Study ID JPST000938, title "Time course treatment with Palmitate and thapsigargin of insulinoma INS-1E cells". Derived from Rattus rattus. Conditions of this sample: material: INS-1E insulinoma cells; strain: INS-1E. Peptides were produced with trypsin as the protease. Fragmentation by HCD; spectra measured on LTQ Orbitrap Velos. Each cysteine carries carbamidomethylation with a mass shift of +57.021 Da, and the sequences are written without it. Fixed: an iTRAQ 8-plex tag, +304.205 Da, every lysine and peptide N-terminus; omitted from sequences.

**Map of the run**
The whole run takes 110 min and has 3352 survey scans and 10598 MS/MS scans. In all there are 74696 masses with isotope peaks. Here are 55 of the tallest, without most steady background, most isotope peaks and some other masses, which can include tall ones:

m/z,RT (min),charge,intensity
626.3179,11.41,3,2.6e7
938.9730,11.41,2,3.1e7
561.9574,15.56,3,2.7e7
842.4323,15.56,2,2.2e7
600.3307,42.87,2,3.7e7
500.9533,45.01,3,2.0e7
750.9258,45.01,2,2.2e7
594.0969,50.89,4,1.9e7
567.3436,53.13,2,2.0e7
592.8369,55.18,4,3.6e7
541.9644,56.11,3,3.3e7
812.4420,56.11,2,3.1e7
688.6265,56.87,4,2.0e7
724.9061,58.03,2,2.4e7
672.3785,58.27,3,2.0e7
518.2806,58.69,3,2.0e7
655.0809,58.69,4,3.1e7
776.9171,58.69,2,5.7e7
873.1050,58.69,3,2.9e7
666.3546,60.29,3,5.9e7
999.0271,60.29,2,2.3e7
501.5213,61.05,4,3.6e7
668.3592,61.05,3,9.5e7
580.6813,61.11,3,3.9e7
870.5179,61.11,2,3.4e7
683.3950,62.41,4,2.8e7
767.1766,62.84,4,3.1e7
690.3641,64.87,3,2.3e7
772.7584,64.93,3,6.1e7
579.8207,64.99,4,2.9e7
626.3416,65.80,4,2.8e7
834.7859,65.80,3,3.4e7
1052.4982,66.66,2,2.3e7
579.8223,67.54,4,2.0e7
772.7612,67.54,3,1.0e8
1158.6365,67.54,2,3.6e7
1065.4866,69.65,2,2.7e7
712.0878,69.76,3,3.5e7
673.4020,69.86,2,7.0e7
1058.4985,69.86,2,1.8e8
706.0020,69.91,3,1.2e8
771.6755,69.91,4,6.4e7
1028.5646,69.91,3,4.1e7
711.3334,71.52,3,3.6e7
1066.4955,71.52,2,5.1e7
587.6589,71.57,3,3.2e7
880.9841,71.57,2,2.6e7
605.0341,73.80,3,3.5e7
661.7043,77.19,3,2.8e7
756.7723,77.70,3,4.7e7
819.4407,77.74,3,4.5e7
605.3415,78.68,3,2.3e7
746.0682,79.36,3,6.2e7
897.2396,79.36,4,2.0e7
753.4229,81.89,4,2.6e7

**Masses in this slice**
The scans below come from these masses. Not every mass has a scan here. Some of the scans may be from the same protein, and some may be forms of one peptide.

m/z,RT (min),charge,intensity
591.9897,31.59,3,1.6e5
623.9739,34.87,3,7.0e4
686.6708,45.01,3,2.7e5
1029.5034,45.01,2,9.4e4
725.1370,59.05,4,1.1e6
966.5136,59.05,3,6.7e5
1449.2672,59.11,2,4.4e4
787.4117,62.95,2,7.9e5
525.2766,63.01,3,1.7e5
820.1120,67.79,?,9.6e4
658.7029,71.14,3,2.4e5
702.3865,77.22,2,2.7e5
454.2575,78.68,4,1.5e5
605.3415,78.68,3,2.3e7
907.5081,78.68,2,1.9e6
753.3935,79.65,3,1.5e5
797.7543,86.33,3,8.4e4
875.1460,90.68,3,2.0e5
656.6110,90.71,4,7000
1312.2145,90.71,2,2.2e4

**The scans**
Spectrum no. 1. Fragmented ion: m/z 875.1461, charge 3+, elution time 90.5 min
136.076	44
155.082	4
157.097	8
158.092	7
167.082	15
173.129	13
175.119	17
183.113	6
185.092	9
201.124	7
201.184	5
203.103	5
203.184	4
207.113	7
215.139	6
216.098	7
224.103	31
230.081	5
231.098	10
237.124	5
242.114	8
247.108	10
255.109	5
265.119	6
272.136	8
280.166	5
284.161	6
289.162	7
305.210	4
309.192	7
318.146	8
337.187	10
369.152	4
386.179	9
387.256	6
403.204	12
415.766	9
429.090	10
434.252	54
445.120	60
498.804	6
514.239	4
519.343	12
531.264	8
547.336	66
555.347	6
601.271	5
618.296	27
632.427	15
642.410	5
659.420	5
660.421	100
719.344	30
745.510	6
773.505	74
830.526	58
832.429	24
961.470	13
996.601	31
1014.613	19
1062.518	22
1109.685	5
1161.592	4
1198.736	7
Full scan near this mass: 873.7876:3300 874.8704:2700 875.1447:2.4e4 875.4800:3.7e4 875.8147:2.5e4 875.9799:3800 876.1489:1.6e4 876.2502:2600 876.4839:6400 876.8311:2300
Assignment: ELLLGPSIAYTVTELTSQNNR
Match confidence: very high
Lower-ranked matches: none
Explained peaks:
m/z 136.076: immonium Y
m/z 155.082: internal GP
m/z 157.097: internal PS-CO
m/z 158.092: y1-NH3
m/z 167.082: internal PS-H2O
m/z 173.129: internal SI-CO
m/z 175.119: y1
m/z 183.113: internal SI-H2O
m/z 185.092: internal PS
m/z 201.124: internal SI
m/z 203.103: internal TE-CO
m/z 215.139: internal LT
m/z 216.098: internal SQ
m/z 224.103: internal GPS-H2O
m/z 231.098: internal TE
m/z 237.124: internal YT-CO
m/z 242.114: internal GPS
m/z 247.108: internal YT-H2O
m/z 265.119: internal YT
m/z 272.136: y2-NH3
m/z 289.162: y2
m/z 305.210: tag ion
m/z 386.179: y3-NH3
m/z 403.204: y3
m/z 434.252: b1
m/z 514.239: y4-NH3
m/z 519.343: a2
m/z 531.264: y4
m/z 547.336: b2
m/z 601.271: y5-NH3
m/z 618.296: y5
m/z 632.427: a3
m/z 642.410: b3-H2O
m/z 660.421: b3
m/z 719.344: y6
m/z 745.510: a4
m/z 773.505: b4
m/z 830.526: b5
m/z 832.429: y7
m/z 961.470: y8
m/z 996.601: b7-H2O
m/z 1014.613: b7
m/z 1062.518: y9
m/z 1109.685: b8-H2O
m/z 1161.592: y10
m/z 1198.736: b9

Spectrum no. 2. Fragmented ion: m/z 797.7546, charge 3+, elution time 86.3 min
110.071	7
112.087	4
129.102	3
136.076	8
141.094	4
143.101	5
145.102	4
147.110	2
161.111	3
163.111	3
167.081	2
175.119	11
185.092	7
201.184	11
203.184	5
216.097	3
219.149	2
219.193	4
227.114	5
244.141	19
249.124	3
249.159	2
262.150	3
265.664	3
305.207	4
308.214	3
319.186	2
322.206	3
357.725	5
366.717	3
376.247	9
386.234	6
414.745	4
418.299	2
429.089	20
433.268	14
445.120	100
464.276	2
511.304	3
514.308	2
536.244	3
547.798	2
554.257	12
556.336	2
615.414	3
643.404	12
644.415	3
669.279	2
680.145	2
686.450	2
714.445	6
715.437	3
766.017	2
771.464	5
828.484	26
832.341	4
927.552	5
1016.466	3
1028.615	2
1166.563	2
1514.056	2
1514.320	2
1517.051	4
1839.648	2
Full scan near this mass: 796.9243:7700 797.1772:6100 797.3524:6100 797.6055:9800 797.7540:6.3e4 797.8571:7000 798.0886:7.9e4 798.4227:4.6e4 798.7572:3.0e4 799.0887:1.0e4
Assignment: AGPLAGGVTTFVALYDYESR
Match confidence: very high
Lower-ranked matches: none
Explained peaks:
m/z 112.087: immonium R-NH3
m/z 136.076: immonium Y
m/z 175.119: y1
m/z 244.141: y2-H2O
m/z 262.150: y2
m/z 305.207: tag ion
m/z 376.247: b1
m/z 433.268: b2
m/z 536.244: y4-H2O
m/z 554.257: y4
m/z 615.414: a4
m/z 643.404: b4
m/z 644.415: b4 13C
m/z 669.279: y5
m/z 686.450: a5
m/z 714.445: b5
m/z 715.437: b5 13C
m/z 771.464: b6
m/z 828.484: b7
m/z 832.341: y6
m/z 927.552: b8
m/z 1016.466: y8

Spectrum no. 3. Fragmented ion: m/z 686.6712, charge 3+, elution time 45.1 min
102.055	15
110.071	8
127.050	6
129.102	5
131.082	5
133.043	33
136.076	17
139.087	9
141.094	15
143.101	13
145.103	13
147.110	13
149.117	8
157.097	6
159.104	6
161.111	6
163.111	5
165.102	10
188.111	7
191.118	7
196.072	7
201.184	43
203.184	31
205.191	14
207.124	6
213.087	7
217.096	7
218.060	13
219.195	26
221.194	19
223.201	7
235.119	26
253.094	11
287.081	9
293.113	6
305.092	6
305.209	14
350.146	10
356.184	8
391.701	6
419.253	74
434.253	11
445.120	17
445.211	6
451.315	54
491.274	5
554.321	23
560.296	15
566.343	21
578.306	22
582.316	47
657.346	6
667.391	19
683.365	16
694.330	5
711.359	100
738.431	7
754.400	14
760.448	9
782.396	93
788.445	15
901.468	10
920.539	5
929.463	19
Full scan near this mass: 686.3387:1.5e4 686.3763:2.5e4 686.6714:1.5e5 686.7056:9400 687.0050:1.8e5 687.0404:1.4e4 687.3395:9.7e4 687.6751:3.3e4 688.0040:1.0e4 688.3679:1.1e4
Assignment: NYEAFCGSSATDK
Match confidence: very high
Lower-ranked matches: none
Explained peaks:
m/z 102.055: immonium E
m/z 133.043: immonium C(cam)
m/z 136.076: immonium Y
m/z 218.060: internal CG
m/z 287.081: internal CGS-H2O
m/z 293.113: internal YE
m/z 305.092: internal CGS
m/z 305.209: tag ion
m/z 419.253: b1
m/z 451.315: y1
m/z 554.321: a2
m/z 566.343: y2
m/z 582.316: b2
m/z 667.391: y3
m/z 683.365: a3
m/z 694.330: b3-NH3
m/z 711.359: b3
m/z 738.431: y4
m/z 754.400: a4
m/z 782.396: b4
m/z 901.468: a5
m/z 929.463: b5

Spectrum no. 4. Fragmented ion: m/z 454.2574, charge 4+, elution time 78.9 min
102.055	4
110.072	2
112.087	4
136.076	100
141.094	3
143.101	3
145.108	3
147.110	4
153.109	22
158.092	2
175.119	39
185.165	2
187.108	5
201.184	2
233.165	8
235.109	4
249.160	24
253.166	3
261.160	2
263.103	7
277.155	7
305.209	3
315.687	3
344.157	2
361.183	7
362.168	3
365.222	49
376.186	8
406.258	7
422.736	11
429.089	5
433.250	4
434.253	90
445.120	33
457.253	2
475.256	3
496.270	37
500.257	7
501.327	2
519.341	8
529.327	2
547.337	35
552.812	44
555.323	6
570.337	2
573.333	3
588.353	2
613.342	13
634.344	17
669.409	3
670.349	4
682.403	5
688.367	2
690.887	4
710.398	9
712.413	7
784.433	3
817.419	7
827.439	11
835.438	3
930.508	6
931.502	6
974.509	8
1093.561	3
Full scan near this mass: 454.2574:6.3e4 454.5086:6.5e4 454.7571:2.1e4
Assignment: ELYLFDVLRADR
Match confidence: very high
Lower-ranked matches: none
Explained peaks:
m/z 102.055: immonium E
m/z 112.087: immonium R-NH3
m/z 136.076: immonium Y
m/z 158.092: y1-NH3
m/z 175.119: y1
m/z 233.165: internal LF-CO
m/z 235.109: internal FD-CO
m/z 249.160: internal LY-CO
m/z 261.160: internal LF
m/z 263.103: internal FD
m/z 277.155: internal LY
m/z 305.209: tag ion
m/z 315.687: y5++
m/z 344.157: y3-NH3
m/z 361.183: y3
m/z 362.168: internal FDV
m/z 365.222: y6++
m/z 376.186: internal LFD
m/z 406.258: a1
m/z 422.736: y7++
m/z 434.253: b1
m/z 475.256: internal LFDV
m/z 496.270: y8++
m/z 500.257: y4-NH3
m/z 519.341: a2
m/z 529.327: b2-H2O
m/z 547.337: b2
m/z 552.812: y9++
m/z 613.342: y5-NH3
m/z 634.344: y10++
m/z 682.403: a3
m/z 690.887: y11++
m/z 710.398: b3
m/z 712.413: y6-NH3
m/z 827.439: y7-NH3
m/z 974.509: y8-NH3

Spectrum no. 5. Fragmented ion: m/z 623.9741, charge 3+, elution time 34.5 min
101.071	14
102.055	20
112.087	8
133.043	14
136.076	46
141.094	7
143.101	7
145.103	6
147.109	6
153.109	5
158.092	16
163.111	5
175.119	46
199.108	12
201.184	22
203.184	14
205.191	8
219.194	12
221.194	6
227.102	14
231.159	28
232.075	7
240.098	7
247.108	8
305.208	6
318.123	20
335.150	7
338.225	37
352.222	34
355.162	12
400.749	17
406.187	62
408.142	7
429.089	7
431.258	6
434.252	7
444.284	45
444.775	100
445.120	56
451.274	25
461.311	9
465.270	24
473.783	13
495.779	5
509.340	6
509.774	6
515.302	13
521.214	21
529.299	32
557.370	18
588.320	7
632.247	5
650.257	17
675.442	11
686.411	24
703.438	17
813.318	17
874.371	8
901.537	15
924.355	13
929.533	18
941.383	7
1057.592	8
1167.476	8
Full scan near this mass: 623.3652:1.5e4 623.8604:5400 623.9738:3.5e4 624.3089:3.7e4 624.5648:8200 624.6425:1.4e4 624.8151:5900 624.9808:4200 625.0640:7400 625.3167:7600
Assignment: RLEPEQYEDACR
Match confidence: very high
Lower-ranked matches: none
Explained peaks:
m/z 101.071: immonium Q
m/z 102.055: immonium E
m/z 112.087: immonium R-NH3
m/z 133.043: immonium C(cam)
m/z 136.076: immonium Y
m/z 158.092: y1-NH3
m/z 175.119: y1
m/z 199.108: internal EP-CO
m/z 227.102: internal EP
m/z 231.159: b1++
m/z 232.075: internal AC
m/z 305.208: tag ion
m/z 318.123: y2-NH3
m/z 335.150: y2
m/z 352.222: b3++
m/z 355.162: internal PEQ
m/z 400.749: b4++
m/z 406.187: y3
m/z 408.142: internal YED
m/z 461.311: b1
m/z 465.270: b5++
m/z 521.214: y4
m/z 529.299: b6++
m/z 557.370: b2-NH3
m/z 632.247: y5-H2O
m/z 650.257: y5
m/z 675.442: a3
m/z 686.411: b3-NH3
m/z 703.438: b3
m/z 813.318: y6
m/z 901.537: a5
m/z 924.355: y7-NH3
m/z 929.533: b5
m/z 941.383: y7
m/z 1057.592: b6
m/z 1167.476: y9

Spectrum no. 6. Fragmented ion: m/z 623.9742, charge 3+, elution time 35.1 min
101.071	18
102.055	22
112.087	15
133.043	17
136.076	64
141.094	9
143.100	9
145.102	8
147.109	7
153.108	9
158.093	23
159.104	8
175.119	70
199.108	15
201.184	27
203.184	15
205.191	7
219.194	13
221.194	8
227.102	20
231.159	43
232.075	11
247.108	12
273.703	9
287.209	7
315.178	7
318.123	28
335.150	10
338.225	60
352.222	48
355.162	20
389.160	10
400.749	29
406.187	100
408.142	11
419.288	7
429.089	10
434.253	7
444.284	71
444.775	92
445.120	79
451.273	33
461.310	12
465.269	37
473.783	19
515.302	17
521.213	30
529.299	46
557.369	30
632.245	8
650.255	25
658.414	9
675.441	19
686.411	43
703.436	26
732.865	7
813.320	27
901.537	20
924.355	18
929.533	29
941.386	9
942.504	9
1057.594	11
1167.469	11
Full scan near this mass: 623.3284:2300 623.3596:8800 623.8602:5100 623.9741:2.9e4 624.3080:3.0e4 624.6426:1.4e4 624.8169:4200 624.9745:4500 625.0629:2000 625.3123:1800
Same precursor as scan 5. Shared peaks include scan 5's y1, y2, y3, y4, y5, y6, y7 and y9.
Assignment: RLEPEQYEDACR
Match confidence: very high
Lower-ranked matches: none
Explained peaks:
m/z 101.071: immonium Q
m/z 102.055: immonium E
m/z 112.087: immonium R-NH3
m/z 133.043: immonium C(cam)
m/z 136.076: immonium Y
m/z 158.093: y1-NH3
m/z 175.119: y1
m/z 199.108: internal EP-CO
m/z 227.102: internal EP
m/z 231.159: b1++
m/z 232.075: internal AC
m/z 318.123: y2-NH3
m/z 335.150: y2
m/z 352.222: b3++
m/z 355.162: internal PEQ
m/z 389.160: y3-NH3
m/z 400.749: b4++
m/z 406.187: y3
m/z 408.142: internal YED
m/z 461.310: b1
m/z 465.269: b5++
m/z 521.213: y4
m/z 529.299: b6++
m/z 557.369: b2-NH3
m/z 632.245: y5-H2O
m/z 650.255: y5
m/z 675.441: a3
m/z 686.411: b3-NH3
m/z 703.436: b3
m/z 732.865: b9++
m/z 813.320: y6
m/z 901.537: a5
m/z 924.355: y7-NH3
m/z 929.533: b5
m/z 941.386: y7
m/z 1057.594: b6
m/z 1167.469: y9

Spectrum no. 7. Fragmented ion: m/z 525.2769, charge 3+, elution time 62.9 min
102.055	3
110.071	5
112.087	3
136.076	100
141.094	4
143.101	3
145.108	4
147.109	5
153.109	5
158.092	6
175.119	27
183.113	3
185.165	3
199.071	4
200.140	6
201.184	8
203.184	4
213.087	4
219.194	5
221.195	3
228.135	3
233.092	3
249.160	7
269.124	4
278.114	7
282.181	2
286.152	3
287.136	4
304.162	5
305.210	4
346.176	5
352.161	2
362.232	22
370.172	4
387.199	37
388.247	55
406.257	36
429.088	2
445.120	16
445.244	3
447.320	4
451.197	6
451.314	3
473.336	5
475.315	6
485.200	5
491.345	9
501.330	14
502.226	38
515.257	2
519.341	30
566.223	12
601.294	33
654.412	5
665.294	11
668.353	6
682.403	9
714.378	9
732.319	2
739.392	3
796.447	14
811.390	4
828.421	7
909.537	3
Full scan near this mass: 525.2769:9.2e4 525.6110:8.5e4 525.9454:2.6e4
Assignment: TIYNLVDM(ox)ER
Match confidence: very high
Lower-ranked matches: none
Explained peaks:
m/z 102.055: immonium E
m/z 112.087: immonium R-NH3
m/z 136.076: immonium Y
m/z 158.092: y1-NH3
m/z 175.119: y1
m/z 200.140: internal NL-CO
m/z 228.135: internal NL
m/z 278.114: internal YN
m/z 286.152: y2-H2O
m/z 287.136: y2-NH3
m/z 304.162: y2
m/z 305.210: tag ion
m/z 387.199: y3-CH4SO
m/z 406.257: b1
m/z 451.197: y3
m/z 491.345: a2
m/z 501.330: b2-H2O
m/z 502.226: y4-CH4SO
m/z 519.341: b2
m/z 566.223: y4
m/z 601.294: y5-CH4SO
m/z 654.412: a3
m/z 665.294: y5
m/z 682.403: b3
m/z 714.378: y6-CH4SO
m/z 796.447: b4
m/z 828.421: y7-CH4SO
m/z 909.537: b5

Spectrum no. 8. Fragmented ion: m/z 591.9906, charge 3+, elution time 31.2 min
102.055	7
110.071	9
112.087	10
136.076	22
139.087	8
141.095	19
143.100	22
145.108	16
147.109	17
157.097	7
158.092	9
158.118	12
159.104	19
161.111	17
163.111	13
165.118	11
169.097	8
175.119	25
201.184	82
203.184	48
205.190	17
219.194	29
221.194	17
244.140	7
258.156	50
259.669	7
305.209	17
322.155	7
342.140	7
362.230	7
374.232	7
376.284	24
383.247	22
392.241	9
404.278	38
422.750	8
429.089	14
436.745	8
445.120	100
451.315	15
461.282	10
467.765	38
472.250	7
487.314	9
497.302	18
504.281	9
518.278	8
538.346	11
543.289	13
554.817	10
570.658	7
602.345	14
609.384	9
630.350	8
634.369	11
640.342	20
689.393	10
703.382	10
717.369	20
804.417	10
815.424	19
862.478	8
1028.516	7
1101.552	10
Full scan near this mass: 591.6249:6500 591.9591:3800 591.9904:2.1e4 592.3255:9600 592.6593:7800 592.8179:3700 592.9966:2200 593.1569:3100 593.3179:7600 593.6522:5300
Assignment: VM(ox)DDLDRASK
Match confidence: very high
Lower-ranked matches: none
Explained peaks:
m/z 112.087: immonium R-NH3
m/z 305.209: tag ion
m/z 376.284: a1
m/z 383.247: y4++
m/z 404.278: b1
m/z 451.315: y1
m/z 487.314: b2-CH4SO
m/z 497.302: y6++
m/z 538.346: y2
m/z 554.817: y7++
m/z 570.658: precursor-CH4SO+++
m/z 602.345: b3-CH4SO
m/z 609.384: y3
m/z 717.369: b4-CH4SO

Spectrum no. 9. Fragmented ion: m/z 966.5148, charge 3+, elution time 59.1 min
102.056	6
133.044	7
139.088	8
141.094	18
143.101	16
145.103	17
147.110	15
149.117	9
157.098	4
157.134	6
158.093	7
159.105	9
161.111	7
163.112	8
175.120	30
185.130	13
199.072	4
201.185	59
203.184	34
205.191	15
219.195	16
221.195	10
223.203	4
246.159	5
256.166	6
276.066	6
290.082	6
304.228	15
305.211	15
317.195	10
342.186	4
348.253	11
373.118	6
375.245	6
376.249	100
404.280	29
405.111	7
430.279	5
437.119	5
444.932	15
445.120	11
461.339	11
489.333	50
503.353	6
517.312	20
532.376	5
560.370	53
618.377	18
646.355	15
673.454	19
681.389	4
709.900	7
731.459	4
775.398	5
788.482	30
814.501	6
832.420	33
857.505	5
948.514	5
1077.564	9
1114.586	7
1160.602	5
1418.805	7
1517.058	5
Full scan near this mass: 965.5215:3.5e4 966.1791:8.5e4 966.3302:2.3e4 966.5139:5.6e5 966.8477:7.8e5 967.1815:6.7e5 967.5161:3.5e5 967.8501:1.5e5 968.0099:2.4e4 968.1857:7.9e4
Assignment: ALALDCEM(ox)VGVGPKGEESIAAR
Match confidence: very high
Lower-ranked matches: none
Explained peaks:
m/z 102.056: immonium E
m/z 133.044: immonium C(cam)
m/z 157.098: internal VG
m/z 157.134: internal LA-CO
m/z 158.093: y1-NH3
m/z 159.105: y3++
m/z 175.120: y1
m/z 185.130: internal LA
m/z 246.159: y2
m/z 256.166: internal VGV
m/z 276.066: internal DC
m/z 290.082: internal CE
m/z 305.211: tag ion
m/z 317.195: y3
m/z 348.253: a1
m/z 376.249: b1
m/z 405.111: internal DCE
m/z 430.279: y4
m/z 437.119: internal CEM(ox)
m/z 461.339: a2
m/z 489.333: b2
m/z 517.312: y5
m/z 532.376: a3
m/z 560.370: b3
m/z 646.355: y6
m/z 673.454: b4
m/z 681.389: y10++
m/z 709.900: y11++
m/z 775.398: y7
m/z 788.482: b5
m/z 832.420: y8
m/z 948.514: b6
m/z 1077.564: b7
m/z 1160.602: y19-H2O++
m/z 1418.805: y11

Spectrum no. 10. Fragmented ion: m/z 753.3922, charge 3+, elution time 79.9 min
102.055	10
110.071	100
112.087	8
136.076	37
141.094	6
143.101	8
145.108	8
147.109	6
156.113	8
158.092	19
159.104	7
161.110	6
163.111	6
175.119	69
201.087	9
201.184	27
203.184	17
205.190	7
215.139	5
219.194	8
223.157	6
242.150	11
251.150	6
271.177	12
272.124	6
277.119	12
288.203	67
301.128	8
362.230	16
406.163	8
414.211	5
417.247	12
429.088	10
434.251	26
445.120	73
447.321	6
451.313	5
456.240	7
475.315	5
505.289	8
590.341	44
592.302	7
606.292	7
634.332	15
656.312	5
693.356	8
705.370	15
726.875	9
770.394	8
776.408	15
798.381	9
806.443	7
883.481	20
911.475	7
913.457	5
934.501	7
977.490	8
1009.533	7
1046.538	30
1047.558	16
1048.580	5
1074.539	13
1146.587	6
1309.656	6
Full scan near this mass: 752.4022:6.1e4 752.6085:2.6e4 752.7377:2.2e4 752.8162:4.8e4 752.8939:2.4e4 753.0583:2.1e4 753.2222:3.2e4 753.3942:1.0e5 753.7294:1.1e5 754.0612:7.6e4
Assignment: EAEAAIYHLQLFEELR with a sodium ion in place of a proton (+21.982 Da) (unlocalised)
Match confidence: high
Lower-ranked matches: none
Explained peaks:
m/z 102.055: immonium E
m/z 110.071: immonium H
m/z 112.087: immonium R-NH3
m/z 136.076: immonium Y
m/z 158.092: y1-NH3
m/z 175.119: y1
m/z 223.157: internal HL-CO
m/z 242.150: internal LQ
m/z 251.150: internal HL
m/z 271.177: y2-NH3
m/z 277.119: internal FE
m/z 288.203: y2
m/z 301.128: internal YH
m/z 406.163: internal FEE
m/z 414.211: internal IYH
m/z 417.247: y3
m/z 434.251: b1
m/z 505.289: b2
m/z 606.292: b8++
m/z 656.312: b3
m/z 693.356: y5
m/z 726.875: b10++
m/z 770.394: a5
m/z 798.381: b5
m/z 806.443: y6
m/z 883.481: a6
m/z 911.475: b6
m/z 934.501: y7
m/z 977.490: b14-NH3++
m/z 1046.538: a7
m/z 1047.558: a7 13C
m/z 1074.539: b7

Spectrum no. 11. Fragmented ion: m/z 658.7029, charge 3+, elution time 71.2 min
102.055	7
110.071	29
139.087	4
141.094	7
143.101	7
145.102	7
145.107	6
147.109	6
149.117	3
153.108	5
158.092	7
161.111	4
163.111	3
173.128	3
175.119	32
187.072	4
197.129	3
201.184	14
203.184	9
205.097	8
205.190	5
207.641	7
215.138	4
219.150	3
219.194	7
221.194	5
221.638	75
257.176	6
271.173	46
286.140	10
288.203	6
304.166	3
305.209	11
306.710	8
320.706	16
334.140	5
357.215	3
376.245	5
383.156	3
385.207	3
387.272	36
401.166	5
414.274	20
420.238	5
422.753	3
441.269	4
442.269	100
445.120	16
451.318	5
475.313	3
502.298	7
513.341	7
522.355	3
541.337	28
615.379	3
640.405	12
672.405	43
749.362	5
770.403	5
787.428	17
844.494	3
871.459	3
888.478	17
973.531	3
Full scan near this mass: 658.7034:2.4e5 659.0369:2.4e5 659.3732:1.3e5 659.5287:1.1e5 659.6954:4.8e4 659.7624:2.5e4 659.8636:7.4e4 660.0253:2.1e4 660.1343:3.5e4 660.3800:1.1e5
Assignment: HVVFGEITDGLDVLR
Match confidence: very high
Lower-ranked matches: none
Explained peaks:
m/z 102.055: immonium E
m/z 110.071: immonium H
m/z 158.092: y1-NH3
m/z 175.119: y1
m/z 187.072: internal GE
m/z 197.129: internal IT-H2O
m/z 205.097: internal FG
m/z 215.138: internal IT
m/z 221.638: b1++
m/z 271.173: b2++
m/z 286.140: internal DGL
m/z 288.203: y2
m/z 304.166: internal VFG
m/z 305.209: tag ion
m/z 320.706: b3++
m/z 334.140: internal FGE
m/z 385.207: y7-H2O++
m/z 387.272: y3
m/z 401.166: internal DGLD
m/z 414.274: a1
m/z 422.753: b5++
m/z 441.269: internal LDVL
m/z 442.269: b1
m/z 502.298: y4
m/z 513.341: a2
m/z 541.337: b2
m/z 615.379: y5
m/z 640.405: b3
m/z 672.405: y6
m/z 770.403: y7-NH3
m/z 787.428: y7
m/z 844.494: b5
m/z 871.459: y8-NH3
m/z 888.478: y8
m/z 973.531: b6

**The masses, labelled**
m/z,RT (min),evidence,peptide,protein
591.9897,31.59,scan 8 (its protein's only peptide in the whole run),VM(ox)DDLDRASK,Aars1 (rests on one peptide)
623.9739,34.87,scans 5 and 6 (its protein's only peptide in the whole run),RLEPEQYEDACR,Atp11a (rests on one peptide)
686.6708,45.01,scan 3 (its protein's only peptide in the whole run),NYEAFCGSSATDK,Mocs3 (rests on one peptide)
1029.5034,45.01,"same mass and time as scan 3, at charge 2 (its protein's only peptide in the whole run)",NYEAFCGSSATDK,Mocs3 (rests on one peptide)
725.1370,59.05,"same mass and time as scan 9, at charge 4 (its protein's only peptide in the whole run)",ALALDCEM(ox)VGVGPKGEESIAAR,Rexo4 (rests on one peptide)
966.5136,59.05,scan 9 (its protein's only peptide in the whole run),ALALDCEM(ox)VGVGPKGEESIAAR,Rexo4 (rests on one peptide)
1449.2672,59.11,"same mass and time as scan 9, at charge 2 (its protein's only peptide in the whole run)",ALALDCEM(ox)VGVGPKGEESIAAR,Rexo4 (rests on one peptide)
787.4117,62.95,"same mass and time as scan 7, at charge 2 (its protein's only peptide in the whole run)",TIYNLVDM(ox)ER,Ints13 (rests on one peptide)
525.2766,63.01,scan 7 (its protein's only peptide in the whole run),TIYNLVDM(ox)ER,Ints13 (rests on one peptide)
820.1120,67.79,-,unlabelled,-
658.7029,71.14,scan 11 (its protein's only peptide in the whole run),HVVFGEITDGLDVLR,Ppie (rests on one peptide)
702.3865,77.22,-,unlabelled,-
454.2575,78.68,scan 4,ELYLFDVLRADR,Asns
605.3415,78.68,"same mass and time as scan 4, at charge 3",ELYLFDVLRADR,Asns
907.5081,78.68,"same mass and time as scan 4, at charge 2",ELYLFDVLRADR,Asns
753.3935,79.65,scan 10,EAEAAIYHLQLFEELR with a sodium ion in place of a proton (+21.982 Da) (unlocalised),a variant or close relative of Pkm
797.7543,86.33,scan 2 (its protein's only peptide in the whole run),AGPLAGGVTTFVALYDYESR,Src (rests on one peptide)
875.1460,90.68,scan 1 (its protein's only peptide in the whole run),ELLLGPSIAYTVTELTSQNNR,Cog3 (rests on one peptide)
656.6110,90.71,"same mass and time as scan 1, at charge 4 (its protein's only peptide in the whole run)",ELLLGPSIAYTVTELTSQNNR,Cog3 (rests on one peptide)
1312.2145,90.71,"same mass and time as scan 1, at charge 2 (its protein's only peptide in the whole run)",ELLLGPSIAYTVTELTSQNNR,Cog3 (rests on one peptide)